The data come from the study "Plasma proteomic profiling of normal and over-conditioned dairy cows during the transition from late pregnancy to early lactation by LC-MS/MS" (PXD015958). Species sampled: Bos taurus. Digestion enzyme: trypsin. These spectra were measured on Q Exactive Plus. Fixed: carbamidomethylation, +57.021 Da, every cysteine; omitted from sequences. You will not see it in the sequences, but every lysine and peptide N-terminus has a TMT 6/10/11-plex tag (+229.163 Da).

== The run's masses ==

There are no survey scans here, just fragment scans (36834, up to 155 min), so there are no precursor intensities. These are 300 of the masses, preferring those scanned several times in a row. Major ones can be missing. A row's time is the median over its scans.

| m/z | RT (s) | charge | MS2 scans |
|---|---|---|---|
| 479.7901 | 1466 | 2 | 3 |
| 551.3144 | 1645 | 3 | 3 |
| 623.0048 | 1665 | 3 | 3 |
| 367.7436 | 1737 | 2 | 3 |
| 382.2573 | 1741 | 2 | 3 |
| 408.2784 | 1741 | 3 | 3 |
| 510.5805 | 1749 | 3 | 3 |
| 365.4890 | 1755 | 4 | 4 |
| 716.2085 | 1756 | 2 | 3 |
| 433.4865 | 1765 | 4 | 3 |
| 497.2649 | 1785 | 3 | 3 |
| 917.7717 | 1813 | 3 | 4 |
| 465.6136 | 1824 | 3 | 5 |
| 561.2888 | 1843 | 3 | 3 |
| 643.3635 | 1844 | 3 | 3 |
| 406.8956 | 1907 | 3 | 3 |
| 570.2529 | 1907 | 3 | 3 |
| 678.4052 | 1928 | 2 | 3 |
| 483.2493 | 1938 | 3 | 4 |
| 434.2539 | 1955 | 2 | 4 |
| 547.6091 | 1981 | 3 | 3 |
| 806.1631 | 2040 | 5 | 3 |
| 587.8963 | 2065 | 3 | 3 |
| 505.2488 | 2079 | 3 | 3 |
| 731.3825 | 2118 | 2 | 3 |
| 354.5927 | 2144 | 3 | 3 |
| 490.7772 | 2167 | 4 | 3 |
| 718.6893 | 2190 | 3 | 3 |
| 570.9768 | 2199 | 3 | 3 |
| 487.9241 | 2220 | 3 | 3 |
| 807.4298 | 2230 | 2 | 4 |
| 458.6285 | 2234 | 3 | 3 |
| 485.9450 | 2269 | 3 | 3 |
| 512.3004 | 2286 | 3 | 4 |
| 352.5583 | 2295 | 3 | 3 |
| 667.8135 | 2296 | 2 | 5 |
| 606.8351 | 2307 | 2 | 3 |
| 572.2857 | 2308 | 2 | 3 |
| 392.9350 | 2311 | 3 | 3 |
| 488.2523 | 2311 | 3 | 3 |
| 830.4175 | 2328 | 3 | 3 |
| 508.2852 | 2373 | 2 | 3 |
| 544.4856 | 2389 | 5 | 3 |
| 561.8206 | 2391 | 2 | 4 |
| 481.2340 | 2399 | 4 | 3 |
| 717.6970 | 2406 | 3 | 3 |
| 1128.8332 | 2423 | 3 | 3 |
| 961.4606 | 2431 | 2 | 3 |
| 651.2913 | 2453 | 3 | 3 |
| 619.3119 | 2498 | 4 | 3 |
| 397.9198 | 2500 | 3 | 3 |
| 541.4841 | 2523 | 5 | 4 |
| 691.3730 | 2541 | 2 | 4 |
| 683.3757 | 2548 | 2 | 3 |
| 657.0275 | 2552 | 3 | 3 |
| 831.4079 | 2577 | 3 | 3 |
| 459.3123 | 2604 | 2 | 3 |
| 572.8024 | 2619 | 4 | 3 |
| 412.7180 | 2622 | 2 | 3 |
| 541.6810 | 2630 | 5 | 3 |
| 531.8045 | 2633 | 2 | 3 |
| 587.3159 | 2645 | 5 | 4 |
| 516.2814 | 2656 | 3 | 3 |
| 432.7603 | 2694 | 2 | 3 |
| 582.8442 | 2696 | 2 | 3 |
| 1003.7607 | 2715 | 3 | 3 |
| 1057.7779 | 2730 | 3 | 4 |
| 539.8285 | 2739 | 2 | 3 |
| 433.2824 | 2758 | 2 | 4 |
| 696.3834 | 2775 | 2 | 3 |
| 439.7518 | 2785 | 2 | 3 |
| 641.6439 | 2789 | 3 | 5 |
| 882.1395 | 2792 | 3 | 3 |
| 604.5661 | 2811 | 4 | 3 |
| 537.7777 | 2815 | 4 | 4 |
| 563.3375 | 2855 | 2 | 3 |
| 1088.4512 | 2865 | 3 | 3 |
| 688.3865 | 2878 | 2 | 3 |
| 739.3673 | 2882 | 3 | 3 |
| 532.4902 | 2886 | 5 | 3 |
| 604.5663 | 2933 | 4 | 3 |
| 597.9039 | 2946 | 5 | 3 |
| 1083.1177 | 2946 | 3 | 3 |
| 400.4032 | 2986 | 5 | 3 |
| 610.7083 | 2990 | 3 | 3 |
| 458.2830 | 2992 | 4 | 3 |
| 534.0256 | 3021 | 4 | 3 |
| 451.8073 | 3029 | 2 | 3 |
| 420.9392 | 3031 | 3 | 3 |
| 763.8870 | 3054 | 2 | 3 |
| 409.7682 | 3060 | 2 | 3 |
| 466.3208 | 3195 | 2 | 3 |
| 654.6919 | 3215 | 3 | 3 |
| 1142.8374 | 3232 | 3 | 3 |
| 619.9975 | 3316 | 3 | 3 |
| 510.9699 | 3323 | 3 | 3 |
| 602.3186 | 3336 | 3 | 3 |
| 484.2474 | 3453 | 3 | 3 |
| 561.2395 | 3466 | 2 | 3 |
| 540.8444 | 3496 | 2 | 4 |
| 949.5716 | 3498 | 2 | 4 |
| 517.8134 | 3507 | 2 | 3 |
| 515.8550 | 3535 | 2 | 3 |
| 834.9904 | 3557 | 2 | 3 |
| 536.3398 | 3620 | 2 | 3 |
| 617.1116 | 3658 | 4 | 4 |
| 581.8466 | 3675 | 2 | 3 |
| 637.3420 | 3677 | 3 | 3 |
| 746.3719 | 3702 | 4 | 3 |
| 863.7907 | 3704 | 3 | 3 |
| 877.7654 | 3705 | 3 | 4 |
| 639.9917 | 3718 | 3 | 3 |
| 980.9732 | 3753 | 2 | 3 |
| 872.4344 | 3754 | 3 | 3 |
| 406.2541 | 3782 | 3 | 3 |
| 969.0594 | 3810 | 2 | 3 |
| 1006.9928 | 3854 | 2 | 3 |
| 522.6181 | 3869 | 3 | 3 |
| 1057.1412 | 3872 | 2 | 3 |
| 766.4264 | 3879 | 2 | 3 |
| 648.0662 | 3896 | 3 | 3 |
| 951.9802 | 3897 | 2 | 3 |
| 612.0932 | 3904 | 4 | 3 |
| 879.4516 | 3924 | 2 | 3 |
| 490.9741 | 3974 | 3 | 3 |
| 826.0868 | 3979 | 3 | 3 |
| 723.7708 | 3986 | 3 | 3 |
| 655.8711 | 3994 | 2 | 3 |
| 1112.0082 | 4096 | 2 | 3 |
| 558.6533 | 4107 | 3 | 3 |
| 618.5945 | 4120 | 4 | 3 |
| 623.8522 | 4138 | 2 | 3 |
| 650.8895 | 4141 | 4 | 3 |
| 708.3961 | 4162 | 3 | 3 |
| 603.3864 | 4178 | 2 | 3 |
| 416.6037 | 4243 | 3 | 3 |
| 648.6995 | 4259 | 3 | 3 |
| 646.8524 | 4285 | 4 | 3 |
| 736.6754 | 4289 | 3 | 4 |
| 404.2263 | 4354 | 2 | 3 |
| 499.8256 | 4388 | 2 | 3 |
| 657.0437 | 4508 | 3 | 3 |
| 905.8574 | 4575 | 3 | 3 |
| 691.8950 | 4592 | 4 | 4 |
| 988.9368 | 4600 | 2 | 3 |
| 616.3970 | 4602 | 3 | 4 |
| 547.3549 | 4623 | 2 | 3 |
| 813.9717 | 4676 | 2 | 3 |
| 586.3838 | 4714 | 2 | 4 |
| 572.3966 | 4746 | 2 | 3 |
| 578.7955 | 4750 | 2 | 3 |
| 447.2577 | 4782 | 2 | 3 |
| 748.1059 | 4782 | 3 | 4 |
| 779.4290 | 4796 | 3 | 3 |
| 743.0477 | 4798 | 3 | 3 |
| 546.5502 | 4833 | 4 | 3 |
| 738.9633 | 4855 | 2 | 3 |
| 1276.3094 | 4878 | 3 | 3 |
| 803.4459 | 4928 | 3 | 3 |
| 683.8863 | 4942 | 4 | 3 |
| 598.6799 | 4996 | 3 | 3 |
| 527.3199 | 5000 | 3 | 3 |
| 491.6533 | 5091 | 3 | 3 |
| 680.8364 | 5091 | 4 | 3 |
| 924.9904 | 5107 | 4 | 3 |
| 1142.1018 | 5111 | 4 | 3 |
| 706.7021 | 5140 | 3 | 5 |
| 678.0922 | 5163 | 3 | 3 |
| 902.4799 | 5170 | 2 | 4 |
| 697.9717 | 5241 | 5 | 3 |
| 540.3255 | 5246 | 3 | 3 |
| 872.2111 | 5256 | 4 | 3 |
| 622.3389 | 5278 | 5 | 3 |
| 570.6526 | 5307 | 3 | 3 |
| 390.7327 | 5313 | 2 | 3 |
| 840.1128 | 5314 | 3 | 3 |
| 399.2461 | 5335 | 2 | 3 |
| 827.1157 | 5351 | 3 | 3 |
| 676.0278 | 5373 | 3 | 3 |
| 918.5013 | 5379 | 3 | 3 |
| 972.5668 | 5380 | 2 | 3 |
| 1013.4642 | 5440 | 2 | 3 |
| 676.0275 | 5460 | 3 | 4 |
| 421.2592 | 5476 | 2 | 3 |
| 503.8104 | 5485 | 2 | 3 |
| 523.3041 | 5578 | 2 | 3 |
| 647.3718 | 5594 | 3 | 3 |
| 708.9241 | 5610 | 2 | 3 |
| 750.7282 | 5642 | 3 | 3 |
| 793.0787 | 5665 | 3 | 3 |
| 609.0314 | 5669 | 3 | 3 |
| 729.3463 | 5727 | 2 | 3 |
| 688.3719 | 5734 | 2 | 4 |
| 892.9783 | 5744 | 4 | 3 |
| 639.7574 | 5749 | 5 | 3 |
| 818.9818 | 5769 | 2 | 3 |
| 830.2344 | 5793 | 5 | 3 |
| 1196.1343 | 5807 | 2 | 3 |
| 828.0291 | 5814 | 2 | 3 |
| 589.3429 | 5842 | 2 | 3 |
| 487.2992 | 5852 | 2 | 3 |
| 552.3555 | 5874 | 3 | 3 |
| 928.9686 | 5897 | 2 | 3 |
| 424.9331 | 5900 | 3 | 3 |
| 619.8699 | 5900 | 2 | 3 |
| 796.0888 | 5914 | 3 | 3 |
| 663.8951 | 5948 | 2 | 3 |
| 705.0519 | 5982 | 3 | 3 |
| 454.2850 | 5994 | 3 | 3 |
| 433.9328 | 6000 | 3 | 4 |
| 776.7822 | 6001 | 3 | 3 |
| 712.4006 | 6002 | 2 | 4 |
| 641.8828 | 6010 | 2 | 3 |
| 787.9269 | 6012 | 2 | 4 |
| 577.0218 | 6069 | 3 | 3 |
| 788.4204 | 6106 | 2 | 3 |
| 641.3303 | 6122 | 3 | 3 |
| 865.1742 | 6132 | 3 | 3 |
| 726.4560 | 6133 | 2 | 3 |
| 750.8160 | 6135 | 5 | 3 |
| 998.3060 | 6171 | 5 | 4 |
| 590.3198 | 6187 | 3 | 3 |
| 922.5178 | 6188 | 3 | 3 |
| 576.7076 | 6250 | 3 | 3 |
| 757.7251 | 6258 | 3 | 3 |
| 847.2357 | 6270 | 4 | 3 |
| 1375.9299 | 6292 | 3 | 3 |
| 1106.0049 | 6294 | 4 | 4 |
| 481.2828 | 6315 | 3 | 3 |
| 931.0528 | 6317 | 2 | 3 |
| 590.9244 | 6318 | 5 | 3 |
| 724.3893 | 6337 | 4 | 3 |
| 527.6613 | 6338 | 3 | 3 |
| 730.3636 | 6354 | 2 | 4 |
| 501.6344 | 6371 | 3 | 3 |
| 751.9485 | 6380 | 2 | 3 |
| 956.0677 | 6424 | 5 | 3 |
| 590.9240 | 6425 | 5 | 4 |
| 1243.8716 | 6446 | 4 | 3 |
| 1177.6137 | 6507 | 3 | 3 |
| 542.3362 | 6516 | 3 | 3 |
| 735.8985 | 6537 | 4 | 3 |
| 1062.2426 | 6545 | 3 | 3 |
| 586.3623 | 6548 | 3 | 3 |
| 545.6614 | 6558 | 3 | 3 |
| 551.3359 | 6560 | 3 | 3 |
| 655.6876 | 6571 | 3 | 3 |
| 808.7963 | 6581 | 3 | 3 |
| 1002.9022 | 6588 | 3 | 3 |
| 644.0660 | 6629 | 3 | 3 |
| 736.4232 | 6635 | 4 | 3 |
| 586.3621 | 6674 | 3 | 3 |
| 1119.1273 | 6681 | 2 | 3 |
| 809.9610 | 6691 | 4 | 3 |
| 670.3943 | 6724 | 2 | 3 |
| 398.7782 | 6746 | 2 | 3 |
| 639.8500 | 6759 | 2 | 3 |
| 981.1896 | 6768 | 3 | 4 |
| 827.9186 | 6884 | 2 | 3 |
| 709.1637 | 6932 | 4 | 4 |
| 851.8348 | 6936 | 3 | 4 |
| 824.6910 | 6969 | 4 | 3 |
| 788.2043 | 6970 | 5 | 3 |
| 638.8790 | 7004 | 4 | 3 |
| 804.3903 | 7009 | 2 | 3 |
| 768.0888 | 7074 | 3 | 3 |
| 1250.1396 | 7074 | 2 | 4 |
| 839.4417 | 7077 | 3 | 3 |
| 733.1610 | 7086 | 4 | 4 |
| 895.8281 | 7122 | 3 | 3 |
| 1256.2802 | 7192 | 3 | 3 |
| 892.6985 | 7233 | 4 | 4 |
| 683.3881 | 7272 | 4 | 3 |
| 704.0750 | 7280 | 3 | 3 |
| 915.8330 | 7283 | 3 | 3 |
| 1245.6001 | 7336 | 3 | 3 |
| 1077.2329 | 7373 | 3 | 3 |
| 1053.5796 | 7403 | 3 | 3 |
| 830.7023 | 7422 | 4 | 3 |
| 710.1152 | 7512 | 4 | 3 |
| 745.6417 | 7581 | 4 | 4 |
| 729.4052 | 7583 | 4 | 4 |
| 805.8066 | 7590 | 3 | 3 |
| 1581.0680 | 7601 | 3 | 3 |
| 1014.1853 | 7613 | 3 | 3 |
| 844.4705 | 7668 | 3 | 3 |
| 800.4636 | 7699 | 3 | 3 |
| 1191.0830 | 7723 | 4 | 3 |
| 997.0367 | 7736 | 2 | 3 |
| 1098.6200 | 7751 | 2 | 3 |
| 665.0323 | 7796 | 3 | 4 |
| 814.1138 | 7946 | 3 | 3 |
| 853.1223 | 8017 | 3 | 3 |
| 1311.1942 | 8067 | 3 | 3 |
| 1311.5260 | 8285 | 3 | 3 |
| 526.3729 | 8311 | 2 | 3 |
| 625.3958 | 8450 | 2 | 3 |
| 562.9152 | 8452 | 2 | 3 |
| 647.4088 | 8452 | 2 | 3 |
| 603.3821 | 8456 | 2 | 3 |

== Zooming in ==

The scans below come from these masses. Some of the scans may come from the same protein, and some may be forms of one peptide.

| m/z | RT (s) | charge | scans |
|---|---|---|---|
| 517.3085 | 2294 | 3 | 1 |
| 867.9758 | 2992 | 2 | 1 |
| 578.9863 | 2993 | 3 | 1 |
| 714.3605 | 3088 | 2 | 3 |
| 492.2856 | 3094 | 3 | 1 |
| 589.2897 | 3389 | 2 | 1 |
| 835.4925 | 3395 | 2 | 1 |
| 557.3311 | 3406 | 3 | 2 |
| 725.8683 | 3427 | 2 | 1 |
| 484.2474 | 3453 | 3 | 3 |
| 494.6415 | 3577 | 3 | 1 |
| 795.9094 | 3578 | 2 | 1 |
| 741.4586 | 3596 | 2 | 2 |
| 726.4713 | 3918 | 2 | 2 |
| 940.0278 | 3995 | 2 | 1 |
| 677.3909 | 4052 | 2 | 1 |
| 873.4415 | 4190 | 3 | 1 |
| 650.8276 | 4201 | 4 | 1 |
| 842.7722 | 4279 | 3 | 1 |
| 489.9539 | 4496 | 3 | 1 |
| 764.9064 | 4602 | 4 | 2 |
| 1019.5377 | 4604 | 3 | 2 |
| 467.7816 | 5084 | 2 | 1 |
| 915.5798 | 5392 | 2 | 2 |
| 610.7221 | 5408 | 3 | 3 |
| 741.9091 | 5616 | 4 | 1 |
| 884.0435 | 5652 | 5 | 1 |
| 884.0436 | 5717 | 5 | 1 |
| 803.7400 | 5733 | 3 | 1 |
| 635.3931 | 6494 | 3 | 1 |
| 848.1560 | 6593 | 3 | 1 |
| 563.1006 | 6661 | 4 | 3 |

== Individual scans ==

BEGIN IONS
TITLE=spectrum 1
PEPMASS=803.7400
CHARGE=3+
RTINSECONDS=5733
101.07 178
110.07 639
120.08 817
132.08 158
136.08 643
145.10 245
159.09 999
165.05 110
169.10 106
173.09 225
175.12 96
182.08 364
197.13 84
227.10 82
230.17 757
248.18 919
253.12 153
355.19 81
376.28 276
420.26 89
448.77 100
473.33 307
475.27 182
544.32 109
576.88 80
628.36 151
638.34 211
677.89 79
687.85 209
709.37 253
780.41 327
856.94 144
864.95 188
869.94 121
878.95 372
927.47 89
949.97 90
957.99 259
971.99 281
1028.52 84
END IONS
Interpreted peaks: 182.08 y1 +Y, 253.12 y2 +A, 475.27 b3 +SSA, 638.34 b4 +Y, 709.37 b5 +A, 780.41 b6 +A, 927.47 b7 +F, 687.85 b10²⁺ +QYR, 878.95 b14²⁺, 971.99 b15²⁺ +W, 1028.52 b16²⁺ +L, 869.94 b14-H2O²⁺, 145.10 int(TA-CO), 173.09 int(TA), 101.07 Q immonium, 120.08 F immonium, 136.08 Y immonium, 159.09 W immonium, 230.17 cleaved tag
Peptide candidates:
#1 SSAYAAFQYRPPSTWLTAY [near certain]
Source protein: Complement C3 (C3, Q2UVX4)

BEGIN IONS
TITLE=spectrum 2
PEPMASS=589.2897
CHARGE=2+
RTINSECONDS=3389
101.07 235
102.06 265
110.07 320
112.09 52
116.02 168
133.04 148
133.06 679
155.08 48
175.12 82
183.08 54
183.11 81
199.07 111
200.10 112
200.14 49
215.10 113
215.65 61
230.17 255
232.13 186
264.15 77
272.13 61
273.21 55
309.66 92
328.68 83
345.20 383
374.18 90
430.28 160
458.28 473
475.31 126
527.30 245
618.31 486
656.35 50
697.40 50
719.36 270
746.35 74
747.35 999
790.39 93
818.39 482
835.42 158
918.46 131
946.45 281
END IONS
Interpreted peaks: 133.06 y1 +N, 232.13 y2 +V, 345.20 b1 +D, 458.28 b2 +I, 618.31 b3 +C, 747.35 b4 +E, 818.39 b5 +A, 946.45 b6 +Q, 215.10 y2-NH3, 430.28 a2, 719.36 a4, 790.39 a5, 918.46 a6, 200.10 int(AQ), 101.07 Q immonium, 102.06 E immonium, 133.04 C(cam) immonium, 230.17 cleaved tag
Peptide candidates:
#1 DICEAQVN [near certain]
Source protein: Complement C3 (C3, Q2UVX4)

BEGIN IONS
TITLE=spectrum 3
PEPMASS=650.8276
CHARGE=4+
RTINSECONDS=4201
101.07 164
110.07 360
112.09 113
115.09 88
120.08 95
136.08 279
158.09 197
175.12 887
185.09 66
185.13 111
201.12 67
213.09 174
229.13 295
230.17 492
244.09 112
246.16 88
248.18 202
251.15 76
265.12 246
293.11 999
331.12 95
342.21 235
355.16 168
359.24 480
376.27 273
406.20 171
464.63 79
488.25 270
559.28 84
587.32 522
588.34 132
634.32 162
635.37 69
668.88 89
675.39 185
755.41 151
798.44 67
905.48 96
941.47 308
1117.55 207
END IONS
Interpreted peaks: 376.27 y1 +K, 675.39 y4 +S(-h2o)ET, 905.48 y6 +TE, 1117.55 y8 +PD, 559.28 y8²⁺, 488.25 b2 +EE, 587.32 b3 +V, 755.41 b5 +PA, 941.47 b7 +AD, 331.12 int(SDQ), 355.16 int(PAAD), 101.07 Q immonium, 230.17 cleaved tag
Peptide candidates:
#1 EEVPAADLSDQVPDTES(-h2o)ETK [long shot]
#2 EEVPAADLSDQVPDTESET(-h2o)K [long shot]
#3 EEVPAADLSDQVPDTESE(-h2o)TK [long shot]
Source protein: Complement C3 (C3, Q2UVX4), if the peptide is right

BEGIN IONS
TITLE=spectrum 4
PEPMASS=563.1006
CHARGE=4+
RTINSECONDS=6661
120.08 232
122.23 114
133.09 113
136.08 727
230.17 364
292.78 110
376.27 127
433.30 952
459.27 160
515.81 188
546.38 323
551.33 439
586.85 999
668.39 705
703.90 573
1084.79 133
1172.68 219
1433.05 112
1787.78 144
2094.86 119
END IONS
Interpreted peaks: 376.27 y1 +K, 433.30 y2 +G, 546.38 y3 +L, 459.27 b6²⁺, 515.81 b7²⁺ +I, 551.33 b8²⁺ +A, 1172.68 b9 +A, 586.85 b9²⁺, 668.39 b10²⁺ +Y, 703.90 b11²⁺ +A, 136.08 Y immonium, 230.17 cleaved tag
Peptide candidates:
#1 RPYTVAIAAYALALLGK [near certain]
Source protein: Complement C3 (C3, Q2UVX4)

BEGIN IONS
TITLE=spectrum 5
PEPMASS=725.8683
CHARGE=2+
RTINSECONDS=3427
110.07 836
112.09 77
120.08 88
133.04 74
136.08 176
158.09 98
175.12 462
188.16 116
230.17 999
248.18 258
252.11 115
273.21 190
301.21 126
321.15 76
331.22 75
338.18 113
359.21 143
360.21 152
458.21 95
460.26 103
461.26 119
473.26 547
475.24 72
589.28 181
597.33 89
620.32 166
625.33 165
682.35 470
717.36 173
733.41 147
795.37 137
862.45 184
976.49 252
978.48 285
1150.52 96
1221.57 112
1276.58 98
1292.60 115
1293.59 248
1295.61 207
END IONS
Interpreted peaks: 175.12 y1 +R, 338.18 y2 +Y, 475.24 y3 +H, 589.28 y4 +N, 978.48 y7 +FLE, 1150.52 y9 +GD, 301.21 b1 +A, 473.26 b3 +GD, 620.32 b4 +F, 733.41 b5 +L, 862.45 b6 +E, 976.49 b7 +N, 158.09 y1-NH3, 321.15 y2-NH3, 458.21 y3-NH3, 273.21 a1, 717.36 prec-NH3²⁺, 252.11 int(NH), 110.07 H immonium, 112.09 R-NH3 immonium, 120.08 F immonium, 136.08 Y immonium, 230.17 cleaved tag
Peptide candidates:
#1 AGDFLENHYR [near certain]
Source protein: Complement C3 (C3, Q2UVX4)

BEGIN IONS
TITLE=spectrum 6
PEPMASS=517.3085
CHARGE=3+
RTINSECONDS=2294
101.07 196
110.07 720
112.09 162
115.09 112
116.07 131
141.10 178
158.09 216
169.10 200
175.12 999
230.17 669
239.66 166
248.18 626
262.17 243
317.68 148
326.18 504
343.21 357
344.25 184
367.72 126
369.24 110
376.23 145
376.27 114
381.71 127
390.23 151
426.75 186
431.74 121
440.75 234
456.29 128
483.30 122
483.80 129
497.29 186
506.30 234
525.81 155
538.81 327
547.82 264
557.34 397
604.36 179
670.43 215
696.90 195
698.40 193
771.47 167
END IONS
Interpreted peaks: 175.12 y1 +R, 343.21 y3 +PA, 456.29 y4 +I, 557.34 y5 +T, 670.43 y6 +I, 771.47 y7 +T, 262.17 b2²⁺ +RH, 390.23 b4²⁺ +QQ, 440.75 b5²⁺ +T, 497.29 b6²⁺ +I, 547.82 b7²⁺ +T, 604.36 b8²⁺ +I, 158.09 y1-NH3, 326.18 y3-NH3, 506.30 b2-NH3, 317.68 b3-NH3²⁺, 381.71 b4-NH3²⁺, 431.74 b5-H2O²⁺, 538.81 b7-H2O²⁺, 141.10 int(PA-CO), 169.10 int(PA), 101.07 Q immonium, 110.07 H immonium, 112.09 R-NH3 immonium, 230.17 cleaved tag
Peptide candidates:
#1 RHQQTITIPAR [near certain]
Source protein: Complement C3 (C3, Q2UVX4)

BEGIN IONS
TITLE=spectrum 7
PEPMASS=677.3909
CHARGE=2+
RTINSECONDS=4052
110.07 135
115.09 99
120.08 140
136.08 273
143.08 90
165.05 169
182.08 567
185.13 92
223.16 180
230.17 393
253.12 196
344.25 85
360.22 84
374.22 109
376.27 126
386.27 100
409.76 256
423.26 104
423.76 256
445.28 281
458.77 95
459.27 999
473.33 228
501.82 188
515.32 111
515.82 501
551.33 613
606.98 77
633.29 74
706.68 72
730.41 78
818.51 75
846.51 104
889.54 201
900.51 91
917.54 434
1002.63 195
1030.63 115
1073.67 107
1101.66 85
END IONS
Compared with scan 4, this peptide measures about 895.61 Da lighter. The peaks in common include scan 4's b6²⁺, b7²⁺ and b8²⁺.
Interpreted peaks: 182.08 y1 +Y, 253.12 y2 +A, 386.27 b1 +R, 846.51 b5, 423.76 b5²⁺, 917.54 b6 +A, 459.27 b6²⁺, 1030.63 b7 +I, 515.82 b7²⁺, 1101.66 b8 +A, 551.33 b8²⁺, 730.41 b4-NH3, 900.51 b6-NH3, 818.51 a5, 889.54 a6, 1002.63 a7, 1073.67 a8, 115.09 int(AA-CO), 143.08 int(AA), 185.13 int(AI), 136.08 Y immonium, 230.17 cleaved tag
Peptide candidates:
#1 RPYTVAIAAY [near certain]
Source protein: Complement C3 (C3, Q2UVX4)

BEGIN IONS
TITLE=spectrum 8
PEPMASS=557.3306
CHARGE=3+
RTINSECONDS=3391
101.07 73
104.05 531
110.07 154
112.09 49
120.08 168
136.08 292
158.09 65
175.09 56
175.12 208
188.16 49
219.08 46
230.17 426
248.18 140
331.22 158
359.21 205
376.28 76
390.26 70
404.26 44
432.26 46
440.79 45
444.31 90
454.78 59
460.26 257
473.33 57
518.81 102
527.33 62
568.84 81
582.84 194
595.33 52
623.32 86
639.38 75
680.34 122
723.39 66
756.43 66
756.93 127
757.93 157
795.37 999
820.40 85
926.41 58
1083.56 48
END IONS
Interpreted peaks: 175.12 y1 +R, 1083.56 y9, 404.26 b3²⁺ +KGY, 454.78 b4²⁺ +T, 518.81 b5²⁺ +Q, 582.84 b6²⁺ +Q, 639.38 b7²⁺ +L, 158.09 y1-NH3, 101.07 Q immonium, 112.09 R-NH3 immonium, 120.08 F immonium, 136.08 Y immonium, 230.17 cleaved tag
Peptide candidates:
#1 KGYTQQLAFR [near certain]
Source protein: Complement C3 (C3, Q2UVX4)

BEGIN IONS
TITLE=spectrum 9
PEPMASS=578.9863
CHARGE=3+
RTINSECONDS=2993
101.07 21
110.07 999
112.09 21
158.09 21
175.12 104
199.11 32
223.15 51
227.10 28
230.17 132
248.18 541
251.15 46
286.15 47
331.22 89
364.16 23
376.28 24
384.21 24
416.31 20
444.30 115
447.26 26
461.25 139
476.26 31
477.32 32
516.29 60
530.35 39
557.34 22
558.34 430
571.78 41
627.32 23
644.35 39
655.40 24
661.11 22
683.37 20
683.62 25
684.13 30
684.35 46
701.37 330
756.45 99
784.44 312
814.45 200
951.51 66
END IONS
Interpreted peaks: 175.12 y1 +R, 516.29 y5, 644.35 y6 +Q, 701.37 y7 +G, 814.45 y8 +L, 951.51 y9 +H, 476.26 y9²⁺, 331.22 b1 +T, 444.30 b2 +L, 558.34 b3 +N, 655.40 b4 +P, 784.44 b5 +E, 461.25 b6²⁺ +H, 158.09 y1-NH3, 286.15 y2-NH3, 627.32 y6-NH3, 684.35 y7-NH3, 416.31 a2, 530.35 a3, 756.45 a5, 199.11 int(PE-CO), 223.15 int(HL-CO), 227.10 int(PE), 251.15 int(HL), 364.16 int(PEH), 101.07 Q immonium, 110.07 H immonium, 112.09 R-NH3 immonium, 230.17 cleaved tag
Peptide candidates:
#1 TLNPEHLGQGGVQR [near certain]
Source protein: Complement C3 (C3, Q2UVX4)

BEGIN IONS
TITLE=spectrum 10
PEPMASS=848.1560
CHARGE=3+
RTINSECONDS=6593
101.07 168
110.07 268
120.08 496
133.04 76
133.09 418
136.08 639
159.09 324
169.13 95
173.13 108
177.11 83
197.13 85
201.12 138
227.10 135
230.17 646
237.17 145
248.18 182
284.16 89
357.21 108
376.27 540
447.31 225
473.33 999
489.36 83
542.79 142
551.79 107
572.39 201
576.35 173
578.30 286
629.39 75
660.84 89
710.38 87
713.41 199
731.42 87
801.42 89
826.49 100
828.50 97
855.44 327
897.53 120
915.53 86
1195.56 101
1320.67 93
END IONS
Interpreted peaks: no ion series assigned
Peptide candidates: unidentified

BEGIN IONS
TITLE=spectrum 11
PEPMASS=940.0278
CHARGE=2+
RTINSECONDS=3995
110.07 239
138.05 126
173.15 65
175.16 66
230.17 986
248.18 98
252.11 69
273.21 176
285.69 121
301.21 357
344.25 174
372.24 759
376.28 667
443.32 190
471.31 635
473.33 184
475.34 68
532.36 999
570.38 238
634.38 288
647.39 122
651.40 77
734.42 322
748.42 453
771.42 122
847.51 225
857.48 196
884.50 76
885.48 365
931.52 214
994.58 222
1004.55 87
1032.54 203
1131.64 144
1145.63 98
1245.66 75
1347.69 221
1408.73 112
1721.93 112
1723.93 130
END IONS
Interpreted peaks: 376.28 y1 +K, 475.34 y2 +V, 532.36 y3 +G, 647.39 y4 +D, 734.42 y5 +S, 847.51 y6 +I, 994.58 y7 +F, 1131.64 y8 +H, 1408.73 y10 +YN, 301.21 b1 +A, 372.24 b2 +A, 471.31 b3 +V, 634.38 b4 +Y, 748.42 b5 +N, 885.48 b6 +H, 1032.54 b7 +F, 1145.63 b8 +I, 1347.69 b10 +SD, 273.21 a1, 344.25 a2, 443.32 a3, 857.48 a6, 1004.55 a7, 931.52 prec-NH3²⁺, 252.11 int(NH), 110.07 H immonium, 230.17 cleaved tag
Peptide candidates:
#1 AAVYNHFISDGVK [near certain]
Source protein: Complement C3 (C3, Q2UVX4)

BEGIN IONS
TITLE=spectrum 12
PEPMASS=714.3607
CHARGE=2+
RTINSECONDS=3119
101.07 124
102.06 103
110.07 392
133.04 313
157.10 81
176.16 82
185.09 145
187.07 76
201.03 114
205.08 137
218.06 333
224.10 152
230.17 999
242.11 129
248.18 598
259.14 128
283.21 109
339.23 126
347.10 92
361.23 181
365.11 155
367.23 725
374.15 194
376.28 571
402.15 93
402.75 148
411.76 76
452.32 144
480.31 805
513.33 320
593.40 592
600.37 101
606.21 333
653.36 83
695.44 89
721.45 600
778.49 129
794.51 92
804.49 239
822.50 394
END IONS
Interpreted peaks: 205.08 y2 +GE, 365.11 y3 +C, 606.21 y6 +PSG, 367.23 b1 +H, 480.31 b2 +L, 593.40 b3 +I, 721.45 b4 +Q, 822.50 b5 +T, 411.76 b5²⁺, 187.07 y2-H2O, 347.10 y3-H2O, 804.49 b5-H2O, 402.75 b5-H2O²⁺, 339.23 a1, 452.32 a2, 794.51 a5, 157.10 int(PS-CO), 185.09 int(PS), 218.06 int(GC), 224.10 int(PSG-H2O), 242.11 int(PSG), 402.15 int(PSGC), 101.07 Q immonium, 102.06 E immonium, 110.07 H immonium, 133.04 C(cam) immonium, 230.17 cleaved tag
Peptide candidates:
#1 HLIQTPSGCGE [near certain]
Source protein: Complement C3 (C3, Q2UVX4)

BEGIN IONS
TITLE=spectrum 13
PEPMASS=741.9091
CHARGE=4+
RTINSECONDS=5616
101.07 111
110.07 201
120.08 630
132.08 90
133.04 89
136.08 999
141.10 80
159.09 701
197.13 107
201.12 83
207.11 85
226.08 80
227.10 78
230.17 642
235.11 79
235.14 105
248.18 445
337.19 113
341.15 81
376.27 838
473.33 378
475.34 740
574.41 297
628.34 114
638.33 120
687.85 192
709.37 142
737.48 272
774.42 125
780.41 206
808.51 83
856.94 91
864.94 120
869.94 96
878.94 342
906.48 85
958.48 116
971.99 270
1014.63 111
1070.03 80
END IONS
Against scan 1, this peptide measures about 555.41 Da heavier. The peaks in common include scan 1's b4, b5, b6, b10²⁺, b14²⁺ and b15²⁺. Shifted by that mass: scan 1's y1 to 737.48 (y4 here), y2 to 808.51 (y5 here).
Interpreted peaks: 376.27 y1 +K, 475.34 y2 +V, 574.41 y3 +V, 737.48 y4 +Y, 808.51 y5 +A, 638.33 b4, 709.37 b5 +A, 780.41 b6 +A, 687.85 b10²⁺, 878.94 b14²⁺, 971.99 b15²⁺ +W, 869.94 b14-H2O²⁺, 1070.03 b17-H2O²⁺, 207.11 int(AY-CO), 235.11 int(AY), 101.07 Q immonium, 120.08 F immonium, 136.08 Y immonium, 159.09 W immonium, 230.17 cleaved tag
Peptide candidates:
#1 SSAYAAFQYRPPSTWLTAYVVK [near certain]
Source protein: Complement C3 (C3, Q2UVX4)

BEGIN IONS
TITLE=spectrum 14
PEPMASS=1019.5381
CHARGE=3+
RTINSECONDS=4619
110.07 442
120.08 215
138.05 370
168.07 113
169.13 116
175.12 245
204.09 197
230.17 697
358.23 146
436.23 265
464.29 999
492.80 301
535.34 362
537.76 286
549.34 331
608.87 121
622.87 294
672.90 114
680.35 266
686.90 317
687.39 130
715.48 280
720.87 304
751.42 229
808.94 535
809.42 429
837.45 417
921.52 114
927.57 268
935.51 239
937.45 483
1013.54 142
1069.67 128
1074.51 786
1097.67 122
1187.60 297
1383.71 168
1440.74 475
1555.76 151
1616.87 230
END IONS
Interpreted peaks: 175.12 y1 +R, 436.23 y4 +GGF, 680.35 y6 +MI, 937.45 y8 +QE, 1074.51 y9 +H, 537.76 y9²⁺, 1187.60 y10 +I, 1383.71 y12 +PV, 1440.74 y13 +G, 720.87 y13²⁺, 1555.76 y14 +D, 358.23 b1 +Q, 715.48 b2 +K, 927.57 b4 +PD, 464.29 b4²⁺, 492.80 b5²⁺ +G, 1097.67 b6 +I, 549.34 b6²⁺, 622.87 b7²⁺ +F, 686.90 b8²⁺ +Q, 751.42 b9²⁺ +E, 1616.87 b10 +D, 808.94 b10²⁺, 837.45 b11²⁺ +G, 935.51 b13²⁺ +PV, 1069.67 a6, 1013.54 prec-H2O³⁺, 110.07 H immonium, 120.08 F immonium, 230.17 cleaved tag
Peptide candidates:
#1 QKPDGIFQEDGPVIHQEMIGGFR [near certain]
Source protein: Complement C3 (C3, Q2UVX4)

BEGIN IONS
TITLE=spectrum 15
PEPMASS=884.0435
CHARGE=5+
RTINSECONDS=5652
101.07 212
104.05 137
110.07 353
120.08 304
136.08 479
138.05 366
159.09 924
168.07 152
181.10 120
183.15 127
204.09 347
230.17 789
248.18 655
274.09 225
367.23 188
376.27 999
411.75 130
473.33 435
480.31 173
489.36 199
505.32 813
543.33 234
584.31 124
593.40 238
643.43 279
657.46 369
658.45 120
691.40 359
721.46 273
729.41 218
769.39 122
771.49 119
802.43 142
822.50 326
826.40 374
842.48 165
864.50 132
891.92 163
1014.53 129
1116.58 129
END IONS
Interpreted peaks: 376.27 y1 +K, 505.32 y2 +E, 691.40 y3 +W, 367.23 b1 +H, 480.31 b2 +L, 593.40 b3 +I, 721.46 b4 +Q, 822.50 b5 +T, 411.75 b5²⁺, 769.39 b12²⁺, 826.40 b13²⁺ +N, 891.92 b14²⁺ +M, 802.43 y4-NH3, 101.07 Q immonium, 104.05 M immonium, 110.07 H immonium, 136.08 Y immonium, 159.09 W immonium, 230.17 cleaved tag
Peptide candidates:
#1 HLIQTPSGCGEQNMIGMTPTVIAVHYLDSTDQWEK at M+1 [very likely]
Source protein: Complement C3 (C3, Q2UVX4)

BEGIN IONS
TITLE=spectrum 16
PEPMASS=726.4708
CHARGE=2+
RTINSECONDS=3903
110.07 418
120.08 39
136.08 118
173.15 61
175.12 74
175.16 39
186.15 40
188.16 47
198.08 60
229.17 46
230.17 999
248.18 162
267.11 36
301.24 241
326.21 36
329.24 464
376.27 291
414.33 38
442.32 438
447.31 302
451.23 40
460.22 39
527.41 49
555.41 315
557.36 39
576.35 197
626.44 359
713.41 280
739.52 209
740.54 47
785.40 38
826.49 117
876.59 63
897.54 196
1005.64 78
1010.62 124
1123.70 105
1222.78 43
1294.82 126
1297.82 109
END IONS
Interpreted peaks: 376.27 y1 +K, 447.31 y2 +A, 576.35 y3 +E, 713.41 y4 +H, 826.49 y5 +L, 897.54 y6 +A, 1010.62 y7 +I, 1123.70 y8 +L, 329.24 b1 +V, 442.32 b2 +L, 555.41 b3 +I, 626.44 b4 +A, 739.52 b5 +L, 876.59 b6 +H, 301.24 a1, 414.33 a2, 527.41 a3, 267.11 int(HE), 110.07 H immonium, 230.17 cleaved tag
Peptide candidates:
#1 VLIALHEAK [near certain]
Source protein: Complement C3 (C3, Q2UVX4)

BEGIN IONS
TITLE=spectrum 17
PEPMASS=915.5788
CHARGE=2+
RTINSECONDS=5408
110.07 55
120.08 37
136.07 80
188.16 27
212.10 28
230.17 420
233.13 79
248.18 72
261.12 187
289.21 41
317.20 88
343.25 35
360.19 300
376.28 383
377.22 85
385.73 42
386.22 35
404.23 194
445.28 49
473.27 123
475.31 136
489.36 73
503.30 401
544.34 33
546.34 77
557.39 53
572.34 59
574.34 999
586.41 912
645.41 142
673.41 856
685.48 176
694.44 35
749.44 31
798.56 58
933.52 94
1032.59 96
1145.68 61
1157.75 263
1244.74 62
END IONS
Interpreted peaks: 376.28 y1 +K, 489.36 y2 +L, 586.41 y3 +P, 685.48 y4 +V, 798.56 y5 +I, 1157.75 y8 +PYV, 317.20 b1 +S, 404.23 b2 +S, 503.30 b3 +V, 574.34 b4 +A, 673.41 b5 +V, 933.52 b7 +PY, 1032.59 b8 +V, 1145.68 b9 +I, 1244.74 b10 +V, 386.22 b2-H2O, 289.21 a1, 475.31 a3, 546.34 a4, 645.41 a5, 233.13 int(PY-CO), 261.12 int(PY), 360.19 int(VPY), 473.27 int(PYVI), 572.34 int(PYVIV), 230.17 cleaved tag
Peptide candidates:
#1 SSVAVPYVIVPLK [near certain]
Source protein: Complement C3 (C3, Q2UVX4)

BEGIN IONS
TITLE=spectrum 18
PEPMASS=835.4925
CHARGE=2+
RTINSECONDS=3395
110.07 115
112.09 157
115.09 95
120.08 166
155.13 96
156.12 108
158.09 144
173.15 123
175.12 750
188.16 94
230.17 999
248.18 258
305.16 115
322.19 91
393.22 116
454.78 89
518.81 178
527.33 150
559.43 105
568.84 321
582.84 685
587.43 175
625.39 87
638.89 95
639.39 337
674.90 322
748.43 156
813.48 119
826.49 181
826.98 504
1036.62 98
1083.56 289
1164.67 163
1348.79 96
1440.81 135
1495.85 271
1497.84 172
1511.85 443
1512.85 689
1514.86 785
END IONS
The same neutral mass as scan 8, in a different charge state and at about the same time. Shared peaks include scan 8's b5²⁺, b6²⁺, b7²⁺, y1 and y9.
Interpreted peaks: 175.12 y1 +R, 322.19 y2 +F, 393.22 y3 +A, 1083.56 y9, 587.43 b1 +K, 1036.62 b5, 518.81 b5²⁺, 1164.67 b6 +Q, 582.84 b6²⁺, 639.39 b7²⁺ +L, 1348.79 b8 +A, 674.90 b8²⁺, 1495.85 b9 +F, 748.43 b9²⁺, 158.09 y1-NH3, 305.16 y2-NH3, 559.43 a1, 826.49 prec-H2O²⁺, 826.98 prec-NH3²⁺, 112.09 R-NH3 immonium, 120.08 F immonium, 230.17 cleaved tag
Peptide candidates:
#1 KGYTQQLAFR [near certain]
Source protein: Complement C3 (C3, Q2UVX4)

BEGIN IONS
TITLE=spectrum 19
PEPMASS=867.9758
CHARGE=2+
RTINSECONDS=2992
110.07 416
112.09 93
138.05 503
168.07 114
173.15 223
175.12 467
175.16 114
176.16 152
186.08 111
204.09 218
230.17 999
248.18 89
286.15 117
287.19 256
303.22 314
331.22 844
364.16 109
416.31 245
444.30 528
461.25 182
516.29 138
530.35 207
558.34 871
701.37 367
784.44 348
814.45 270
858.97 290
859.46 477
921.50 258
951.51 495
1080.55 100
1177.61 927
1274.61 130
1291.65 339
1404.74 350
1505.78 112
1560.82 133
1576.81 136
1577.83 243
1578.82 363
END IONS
The same neutral mass as scan 9, at another charge and at about the same time. Shared peaks include scan 9's b2, b3, b5, y1, y5, y7, y8 and y9.
Interpreted peaks: 175.12 y1 +R, 516.29 y5, 701.37 y7 +GQ, 814.45 y8 +L, 951.51 y9 +H, 1080.55 y10 +E, 1177.61 y11 +P, 1291.65 y12 +N, 1404.74 y13 +L, 331.22 b1 +T, 444.30 b2 +L, 558.34 b3 +N, 784.44 b5 +PE, 921.50 b6 +H, 286.15 y2-NH3, 1274.61 y12-NH3, 303.22 a1, 416.31 a2, 530.35 a3, 858.97 prec-H2O²⁺, 859.46 prec-NH3²⁺, 364.16 int(PEH), 110.07 H immonium, 112.09 R-NH3 immonium, 230.17 cleaved tag
Peptide candidates:
#1 TLNPEHLGQGGVQR [near certain]
Source protein: Complement C3 (C3, Q2UVX4)

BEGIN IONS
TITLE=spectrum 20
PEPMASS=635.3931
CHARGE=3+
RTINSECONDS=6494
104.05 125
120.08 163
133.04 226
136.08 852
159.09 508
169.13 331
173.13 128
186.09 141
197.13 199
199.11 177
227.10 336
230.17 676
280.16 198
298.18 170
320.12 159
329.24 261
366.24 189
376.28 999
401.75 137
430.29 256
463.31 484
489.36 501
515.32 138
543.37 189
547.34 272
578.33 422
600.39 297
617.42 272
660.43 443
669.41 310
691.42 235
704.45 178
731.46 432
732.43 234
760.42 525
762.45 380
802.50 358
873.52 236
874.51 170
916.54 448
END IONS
Interpreted peaks: 376.28 y1 +K, 463.31 y2 +S, 578.33 y3 +D, 691.42 y4 +I, 762.45 y5 +A, 329.24 b1 +V, 547.34 b3 +FA, 660.43 b4 +L, 731.46 b5 +A, 802.50 b6 +A, 916.54 b7 +N, 120.08 F immonium, 230.17 cleaved tag
Peptide candidates:
#1 VFALAANLIAIDSK [near certain]
Source protein: Complement C3 (C3, Q2UVX4)

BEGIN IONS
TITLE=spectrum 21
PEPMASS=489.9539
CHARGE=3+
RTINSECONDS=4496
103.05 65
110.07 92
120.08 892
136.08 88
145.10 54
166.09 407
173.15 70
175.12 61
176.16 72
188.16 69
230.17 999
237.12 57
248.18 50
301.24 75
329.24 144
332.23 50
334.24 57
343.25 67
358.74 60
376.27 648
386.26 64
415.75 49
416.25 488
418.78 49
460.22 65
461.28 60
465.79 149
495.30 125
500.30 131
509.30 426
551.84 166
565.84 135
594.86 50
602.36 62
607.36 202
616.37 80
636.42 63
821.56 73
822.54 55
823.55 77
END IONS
Interpreted peaks: 166.09 y1 +F, 237.12 y2 +A, 358.74 b2²⁺ +EK, 416.25 b3²⁺ +D, 465.79 b4²⁺ +V, 509.30 b5²⁺ +S, 565.84 b6²⁺ +L, 616.37 b7²⁺ +T, 500.30 b5-H2O²⁺, 607.36 b7-H2O²⁺, 120.08 F immonium, 230.17 cleaved tag
Peptide candidates:
#1 EKDVSLTAF [near certain]
Source protein: Complement C3 (C3, Q2UVX4)

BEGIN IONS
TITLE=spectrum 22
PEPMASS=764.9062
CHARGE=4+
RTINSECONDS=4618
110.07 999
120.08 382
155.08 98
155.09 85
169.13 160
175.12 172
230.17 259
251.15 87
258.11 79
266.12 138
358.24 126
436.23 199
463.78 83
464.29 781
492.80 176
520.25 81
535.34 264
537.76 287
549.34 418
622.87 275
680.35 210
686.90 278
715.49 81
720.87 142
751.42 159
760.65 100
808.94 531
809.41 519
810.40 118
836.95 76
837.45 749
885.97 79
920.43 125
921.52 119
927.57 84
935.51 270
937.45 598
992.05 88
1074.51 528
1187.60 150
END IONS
Same neutral mass as scan 14, at another charge and at about the same time. Shared peaks include scan 14's y1, y4, y6, y8, y9, y9²⁺, y10 and y13²⁺.
Interpreted peaks: 175.12 y1 +R, 436.23 y4 +GGF, 680.35 y6 +MI, 937.45 y8 +QE, 1074.51 y9 +H, 537.76 y9²⁺, 1187.60 y10 +I, 720.87 y13²⁺ +GPV, 715.49 b2 +QK, 358.24 b2²⁺, 927.57 b4 +PD, 464.29 b4²⁺, 492.80 b5²⁺ +G, 549.34 b6²⁺ +I, 622.87 b7²⁺ +F, 686.90 b8²⁺ +Q, 751.42 b9²⁺ +E, 808.94 b10²⁺ +D, 837.45 b11²⁺ +G, 885.97 b12²⁺ +P, 935.51 b13²⁺ +V, 992.05 b14²⁺ +I, 920.43 y8-NH3, 760.65 prec-NH3⁴⁺, 155.08 int(GP), 251.15 int(IH), 258.11 int(QE), 266.12 int(HQ), 110.07 H immonium, 120.08 F immonium, 230.17 cleaved tag
Peptide candidates:
#1 QKPDGIFQEDGPVIHQEMIGGFR [near certain]
Source protein: Complement C3 (C3, Q2UVX4)

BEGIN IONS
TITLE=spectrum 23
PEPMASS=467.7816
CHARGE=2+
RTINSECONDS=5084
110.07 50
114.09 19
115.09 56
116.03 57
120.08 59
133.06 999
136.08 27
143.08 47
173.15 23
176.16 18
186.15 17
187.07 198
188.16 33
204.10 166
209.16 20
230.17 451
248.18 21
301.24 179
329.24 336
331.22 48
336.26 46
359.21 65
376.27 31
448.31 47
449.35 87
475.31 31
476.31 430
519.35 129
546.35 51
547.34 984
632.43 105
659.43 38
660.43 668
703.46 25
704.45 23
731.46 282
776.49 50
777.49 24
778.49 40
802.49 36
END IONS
Compared with scan 20, the neutral mass is about 969.61 Da lighter. Recurring here: scan 20's b1, b3, b4, b5 and b6.
Interpreted peaks: 133.06 y1 +N, 204.10 y2 +A, 329.24 b1 +V, 476.31 b2 +F, 547.34 b3 +A, 660.43 b4 +L, 731.46 b5 +A, 802.49 b6 +A, 116.03 y1-NH3, 187.07 y2-NH3, 301.24 a1, 448.31 a2, 519.35 a3, 632.43 a4, 703.46 a5, 115.09 int(AA-CO), 143.08 int(AA), 120.08 F immonium, 230.17 cleaved tag
Peptide candidates:
#1 VFALAAN [near certain]
Source protein: Complement C3 (C3, Q2UVX4)

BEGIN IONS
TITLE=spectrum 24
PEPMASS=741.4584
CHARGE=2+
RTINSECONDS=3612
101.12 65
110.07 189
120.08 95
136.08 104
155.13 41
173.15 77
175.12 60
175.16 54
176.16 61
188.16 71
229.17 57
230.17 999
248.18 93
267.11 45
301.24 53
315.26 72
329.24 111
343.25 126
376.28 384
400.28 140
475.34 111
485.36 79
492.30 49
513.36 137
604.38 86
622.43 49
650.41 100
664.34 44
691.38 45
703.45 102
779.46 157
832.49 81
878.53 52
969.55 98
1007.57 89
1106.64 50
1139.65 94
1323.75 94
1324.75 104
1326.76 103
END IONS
Interpreted peaks: 376.28 y1 +K, 475.34 y2 +V, 604.38 y3 +E, 703.45 y4 +V, 832.49 y5 +E, 969.55 y6 +H, 1139.65 y8 +GL, 343.25 b1 +I, 400.28 b2 +G, 513.36 b3 +L, 650.41 b4 +H, 779.46 b5 +E, 878.53 b6 +V, 1007.57 b7 +E, 1106.64 b8 +V, 315.26 a1, 485.36 a3, 622.43 a4, 267.11 int(HE), 110.07 H immonium, 230.17 cleaved tag
Peptide candidates:
#1 IGLHEVEVK [near certain]
Source protein: Complement C3 (C3, Q2UVX4)

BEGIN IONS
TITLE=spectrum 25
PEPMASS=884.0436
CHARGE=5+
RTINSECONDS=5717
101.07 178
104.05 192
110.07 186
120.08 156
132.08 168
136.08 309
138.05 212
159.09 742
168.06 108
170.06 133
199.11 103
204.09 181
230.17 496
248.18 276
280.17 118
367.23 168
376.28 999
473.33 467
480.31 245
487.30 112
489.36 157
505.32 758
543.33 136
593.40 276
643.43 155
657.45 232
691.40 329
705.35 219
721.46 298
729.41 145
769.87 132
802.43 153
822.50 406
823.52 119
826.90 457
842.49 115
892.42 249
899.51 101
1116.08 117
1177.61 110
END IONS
Interpreted peaks: 376.28 y1 +K, 505.32 y2 +E, 691.40 y3 +W, 1116.08 y17²⁺, 367.23 b1 +H, 480.31 b2 +L, 593.40 b3 +I, 721.46 b4 +Q, 822.50 b5 +T, 705.35 b11²⁺, 769.87 b12²⁺ +Q(deam), 826.90 b13²⁺ +N, 892.42 b14²⁺ +M, 487.30 y2-H2O, 802.43 y4-NH3, 199.11 int(TP), 101.07 Q immonium, 104.05 M immonium, 110.07 H immonium, 136.08 Y immonium, 159.09 W immonium, 230.17 cleaved tag
Peptide candidates:
#1 HLIQTPSGCGEQ(deam)NMIGMTPTVIAVHYLDSTDQWEK [toss-up]
#2 HLIQTPSGCGEQN(deam)MIGMTPTVIAVHYLDSTDQWEK [toss-up]
Source protein: Complement C3 (C3, Q2UVX4)

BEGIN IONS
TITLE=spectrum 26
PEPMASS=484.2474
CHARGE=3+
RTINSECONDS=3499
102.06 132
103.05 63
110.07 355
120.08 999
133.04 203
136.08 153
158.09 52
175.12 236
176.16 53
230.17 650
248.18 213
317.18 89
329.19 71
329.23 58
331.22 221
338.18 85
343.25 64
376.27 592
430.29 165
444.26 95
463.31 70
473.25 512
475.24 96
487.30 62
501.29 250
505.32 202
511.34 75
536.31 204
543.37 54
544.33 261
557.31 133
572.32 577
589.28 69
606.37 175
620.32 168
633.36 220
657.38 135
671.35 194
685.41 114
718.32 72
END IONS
Same neutral mass as scan 5, at another charge. The peaks in common include that scan's b3, b4, y1, y2, y3 and y4.
Interpreted peaks: 175.12 y1 +R, 338.18 y2 +Y, 475.24 y3 +H, 589.28 y4 +N, 718.32 y5 +E, 473.25 b3 +AGD, 620.32 b4 +F, 158.09 y1-NH3, 102.06 E immonium, 110.07 H immonium, 120.08 F immonium, 136.08 Y immonium, 230.17 cleaved tag
Peptide candidates:
#1 AGDFLENHYR [near certain]
Source protein: Complement C3 (C3, Q2UVX4)

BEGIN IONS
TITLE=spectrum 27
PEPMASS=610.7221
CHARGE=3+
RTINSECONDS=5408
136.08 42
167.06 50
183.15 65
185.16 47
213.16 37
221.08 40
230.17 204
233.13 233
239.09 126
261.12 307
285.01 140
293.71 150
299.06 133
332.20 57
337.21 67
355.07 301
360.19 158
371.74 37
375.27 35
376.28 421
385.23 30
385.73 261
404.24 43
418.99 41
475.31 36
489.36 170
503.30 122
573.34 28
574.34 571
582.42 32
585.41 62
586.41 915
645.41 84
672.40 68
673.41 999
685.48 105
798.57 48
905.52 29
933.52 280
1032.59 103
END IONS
Same neutral mass as scan 17, in a different charge state and at about the same time. The peaks in common include scan 17's b5, b7, b8, y1, y2, y3, y4 and y5.
Interpreted peaks: 376.28 y1 +K, 489.36 y2 +L, 586.41 y3 +P, 293.71 y3²⁺, 685.48 y4 +V, 798.57 y5 +I, 404.24 b2 +SS, 503.30 b3 +V, 574.34 b4 +A, 673.41 b5 +V, 933.52 b7 +PY, 1032.59 b8 +V, 475.31 a3, 645.41 a5, 185.16 int(VI-CO), 213.16 int(VI), 233.13 int(PY-CO), 261.12 int(PY), 360.19 int(VPY), 136.08 Y immonium, 230.17 cleaved tag
Peptide candidates:
#1 SSVAVPYVIVPLK [near certain]
Source protein: Complement C3 (C3, Q2UVX4)

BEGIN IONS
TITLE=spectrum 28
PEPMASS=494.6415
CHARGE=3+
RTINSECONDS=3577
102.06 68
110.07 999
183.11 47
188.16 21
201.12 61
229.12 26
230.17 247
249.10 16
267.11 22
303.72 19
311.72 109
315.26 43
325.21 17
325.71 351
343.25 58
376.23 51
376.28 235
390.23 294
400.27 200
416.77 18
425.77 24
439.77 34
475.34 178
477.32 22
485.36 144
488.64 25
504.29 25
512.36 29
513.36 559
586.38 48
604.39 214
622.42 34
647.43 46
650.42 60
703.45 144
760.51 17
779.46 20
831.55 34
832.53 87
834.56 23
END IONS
Same neutral mass as scan 24, at another charge. The peaks in common include that scan's b2, b3, b4, b5, y1, y2, y3 and y4.
Interpreted peaks: 376.28 y1 +K, 475.34 y2 +V, 604.39 y3 +E, 703.45 y4 +V, 343.25 b1 +I, 400.27 b2 +G, 513.36 b3 +L, 650.42 b4 +H, 325.71 b4²⁺, 779.46 b5 +E, 390.23 b5²⁺, 439.77 b6²⁺ +V, 504.29 b7²⁺ +E, 586.38 y3-H2O, 315.26 a1, 485.36 a3, 622.42 a4, 488.64 prec-H2O³⁺, 201.12 int(EV-CO), 229.12 int(EV), 249.10 int(HE-H2O), 267.11 int(HE), 102.06 E immonium, 110.07 H immonium, 230.17 cleaved tag
Peptide candidates:
#1 IGLHEVEVK [near certain]
Source protein: Complement C3 (C3, Q2UVX4)

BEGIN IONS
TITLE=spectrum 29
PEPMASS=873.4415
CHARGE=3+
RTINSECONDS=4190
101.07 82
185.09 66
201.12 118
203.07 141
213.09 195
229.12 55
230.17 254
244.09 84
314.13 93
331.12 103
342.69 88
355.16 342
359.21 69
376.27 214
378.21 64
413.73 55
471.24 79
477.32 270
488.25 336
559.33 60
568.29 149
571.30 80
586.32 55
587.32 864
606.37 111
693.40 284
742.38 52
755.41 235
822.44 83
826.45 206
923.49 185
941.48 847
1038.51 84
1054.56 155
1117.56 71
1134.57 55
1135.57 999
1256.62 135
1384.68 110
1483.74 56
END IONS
Interpreted peaks: 376.27 y1 +K, 477.32 y2 +T, 606.37 y3 +E, 693.40 y4 +S, 822.44 y5 +E, 923.49 y6 +T, 1038.51 y7 +D, 1135.57 y8 +P, 568.29 y8²⁺, 359.21 b1 +E, 488.25 b2 +E, 587.32 b3 +V, 755.41 b5 +PA, 826.45 b6 +A, 941.48 b7 +D, 1054.56 b8 +L, 1256.62 b10 +SD, 1384.68 b11 +Q, 1483.74 b12 +V, 1117.56 y8-H2O, 559.33 a3, 185.09 int(PD-CO), 201.12 int(LS), 203.07 int(SD), 213.09 int(PD), 229.12 int(EV), 244.09 int(DQ), 314.13 int(PDT), 331.12 int(SDQ), 355.16 int(PAAD), 101.07 Q immonium, 230.17 cleaved tag
Peptide candidates:
#1 EEVPAADLSDQVPDTESETK [near certain]
Source protein: Complement C3 (C3, Q2UVX4)

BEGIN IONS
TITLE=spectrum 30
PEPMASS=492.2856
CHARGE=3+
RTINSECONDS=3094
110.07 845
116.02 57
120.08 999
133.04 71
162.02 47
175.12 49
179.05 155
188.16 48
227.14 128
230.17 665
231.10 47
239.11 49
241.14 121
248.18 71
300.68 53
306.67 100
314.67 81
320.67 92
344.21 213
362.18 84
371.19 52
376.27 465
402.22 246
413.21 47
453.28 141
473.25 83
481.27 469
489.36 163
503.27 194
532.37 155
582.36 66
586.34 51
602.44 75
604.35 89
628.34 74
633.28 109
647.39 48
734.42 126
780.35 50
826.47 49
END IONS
Against scan 11, the neutral mass is about 404.21 Da lighter. Shared peaks include that scan's y1, y3, y4 and y5. Moved by the same mass: that scan's b5 to 344.21 (b1 here), b6 to 481.27 (b2 here), b7 to 628.34 (b3 here).
Interpreted peaks: 376.27 y1 +K, 532.37 y3 +GV, 647.39 y4 +D, 734.42 y5 +S, 344.21 b1 +N, 481.27 b2 +H, 241.14 b2²⁺, 628.34 b3 +F, 314.67 b3²⁺, 453.28 a2, 110.07 H immonium, 120.08 F immonium, 230.17 cleaved tag
Peptide candidates:
#1 NHFISDGVK [near certain]
Source protein: Complement C3 (C3, Q2UVX4)

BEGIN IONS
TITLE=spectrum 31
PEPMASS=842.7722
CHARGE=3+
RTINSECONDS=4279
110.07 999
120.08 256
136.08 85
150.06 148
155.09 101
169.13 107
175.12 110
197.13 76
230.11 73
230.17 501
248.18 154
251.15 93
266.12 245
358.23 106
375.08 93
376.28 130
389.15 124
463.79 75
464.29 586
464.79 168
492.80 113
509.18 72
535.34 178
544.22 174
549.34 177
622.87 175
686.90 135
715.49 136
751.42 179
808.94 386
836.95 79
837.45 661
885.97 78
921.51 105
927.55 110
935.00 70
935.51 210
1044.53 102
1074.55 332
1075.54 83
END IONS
Relative to scan 14, this peptide measures about 530.30 Da lighter. Shared peaks include that scan's b5²⁺, b6²⁺, b7²⁺, b8²⁺, b9²⁺, b10²⁺, b11²⁺ and b13²⁺. Moved by the same mass: that scan's y6 to 150.06 (y1 here), y9 to 544.22 (y4 here).
Interpreted peaks: 150.06 y1 +M, 544.22 y4 +HQE, 358.23 b1 +Q, 715.49 b2 +K, 464.29 b4²⁺ +PD, 492.80 b5²⁺ +G, 549.34 b6²⁺ +I, 622.87 b7²⁺ +F, 686.90 b8²⁺ +Q, 751.42 b9²⁺ +E, 808.94 b10²⁺ +D, 837.45 b11²⁺ +G, 885.97 b12²⁺ +P, 935.51 b13²⁺ +V, 389.15 y3-H2O, 169.13 int(PV-CO), 197.13 int(PV), 251.15 int(IH), 266.12 int(HQ), 110.07 H immonium, 120.08 F immonium, 230.17 cleaved tag
Peptide candidates:
#1 QKPDGIFQEDGPVIHQEM [near certain]
Source protein: Complement C3 (C3, Q2UVX4)

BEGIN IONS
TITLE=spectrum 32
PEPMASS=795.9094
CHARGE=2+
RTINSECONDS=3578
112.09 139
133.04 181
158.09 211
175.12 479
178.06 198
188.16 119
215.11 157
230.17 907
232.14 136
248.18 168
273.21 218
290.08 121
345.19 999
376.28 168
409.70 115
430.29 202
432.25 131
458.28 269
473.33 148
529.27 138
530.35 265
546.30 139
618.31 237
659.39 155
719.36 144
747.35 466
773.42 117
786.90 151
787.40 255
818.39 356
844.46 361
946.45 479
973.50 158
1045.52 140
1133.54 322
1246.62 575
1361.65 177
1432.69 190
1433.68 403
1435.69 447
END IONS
Relative to scan 2, the neutral mass is about 413.24 Da heavier. The peaks in common include scan 2's b1, b2, b3, b4, b5 and b6. Shifted by that mass: that scan's y1 to 546.30 (y5 here).
Interpreted peaks: 175.12 y1 +R, 232.14 y2 +G, 432.25 y4 +SL, 546.30 y5 +N, 773.42 y7 +QV, 844.46 y8 +A, 973.50 y9 +E, 1133.54 y10 +C, 345.19 b1 +D, 458.28 b2 +I, 618.31 b3 +C, 747.35 b4 +E, 818.39 b5 +A, 946.45 b6 +Q, 1045.52 b7 +V, 158.09 y1-NH3, 215.11 y2-NH3, 529.27 y5-NH3, 430.29 a2, 719.36 a4, 786.90 prec-H2O²⁺, 787.40 prec-NH3²⁺, 290.08 int(CE), 112.09 R-NH3 immonium, 133.04 C(cam) immonium, 230.17 cleaved tag
Peptide candidates:
#1 DICEAQVNSLGR [near certain]
Source protein: Complement C3 (C3, Q2UVX4)

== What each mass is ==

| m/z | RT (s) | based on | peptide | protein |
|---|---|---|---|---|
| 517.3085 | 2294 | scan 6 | RHQQTITIPAR | C3 |
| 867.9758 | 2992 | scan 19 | TLNPEHLGQGGVQR | C3 |
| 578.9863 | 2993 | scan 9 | TLNPEHLGQGGVQR | C3 |
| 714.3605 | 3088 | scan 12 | HLIQTPSGCGE | C3 |
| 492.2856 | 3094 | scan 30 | NHFISDGVK | C3 |
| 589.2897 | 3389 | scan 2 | DICEAQVN | C3 |
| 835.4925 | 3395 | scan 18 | KGYTQQLAFR | C3 |
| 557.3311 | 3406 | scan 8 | KGYTQQLAFR | C3 |
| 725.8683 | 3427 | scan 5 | AGDFLENHYR | C3 |
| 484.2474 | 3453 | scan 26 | AGDFLENHYR | C3 |
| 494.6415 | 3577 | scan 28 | IGLHEVEVK | C3 |
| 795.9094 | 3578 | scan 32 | DICEAQVNSLGR | C3 |
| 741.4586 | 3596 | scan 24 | IGLHEVEVK | C3 |
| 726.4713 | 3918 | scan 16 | VLIALHEAK | C3 |
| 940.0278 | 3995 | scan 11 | AAVYNHFISDGVK | C3 |
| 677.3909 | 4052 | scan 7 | RPYTVAIAAY | C3 |
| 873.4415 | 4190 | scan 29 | EEVPAADLSDQVPDTESETK | C3 |
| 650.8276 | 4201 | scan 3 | EEVPAADLSDQVPDTES(-h2o)ETK (only a guess) | C3, if the peptide is right |
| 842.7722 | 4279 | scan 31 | QKPDGIFQEDGPVIHQEM | C3 |
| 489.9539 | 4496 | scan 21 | EKDVSLTAF | C3 |
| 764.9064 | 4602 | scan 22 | QKPDGIFQEDGPVIHQEMIGGFR | C3 |
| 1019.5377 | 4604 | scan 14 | QKPDGIFQEDGPVIHQEMIGGFR | C3 |
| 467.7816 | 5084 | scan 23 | VFALAAN | C3 |
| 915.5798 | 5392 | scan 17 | SSVAVPYVIVPLK | C3 |
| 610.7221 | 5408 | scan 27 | SSVAVPYVIVPLK | C3 |
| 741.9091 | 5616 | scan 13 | SSAYAAFQYRPPSTWLTAYVVK | C3 |
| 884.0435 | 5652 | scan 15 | HLIQTPSGCGEQNMIGMTPTVIAVHYLDSTDQWEK at M+1 | C3 |
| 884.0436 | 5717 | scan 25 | HLIQTPSGCGEQ(deam)NMIGMTPTVIAVHYLDSTDQWEK (site uncertain) | C3 |
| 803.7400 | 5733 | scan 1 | SSAYAAFQYRPPSTWLTAY | C3 |
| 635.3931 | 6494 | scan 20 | VFALAANLIAIDSK | C3 |
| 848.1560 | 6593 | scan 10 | unknown | - |
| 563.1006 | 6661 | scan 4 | RPYTVAIAAYALALLGK | C3 |

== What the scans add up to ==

- Scans 1, 2, 4, 5, 6, 7, 8, 9, 11, 12, 13, 14, 15, 16, 17, 18, 19, 20, 21, 22, 23, 24, 25, 26, 27, 28, 29, 30, 31 and 32: 23 peptides of Complement C3 (C3, Q2UVX4). These scans cover residues 880-925, 945-978, 1001-1035, 1050-1059, 1062-1097, 1111-1133, 1137-1166, 1171-1180 and 1184-1200 of its 1661 residues. Scan 3 may belong here too.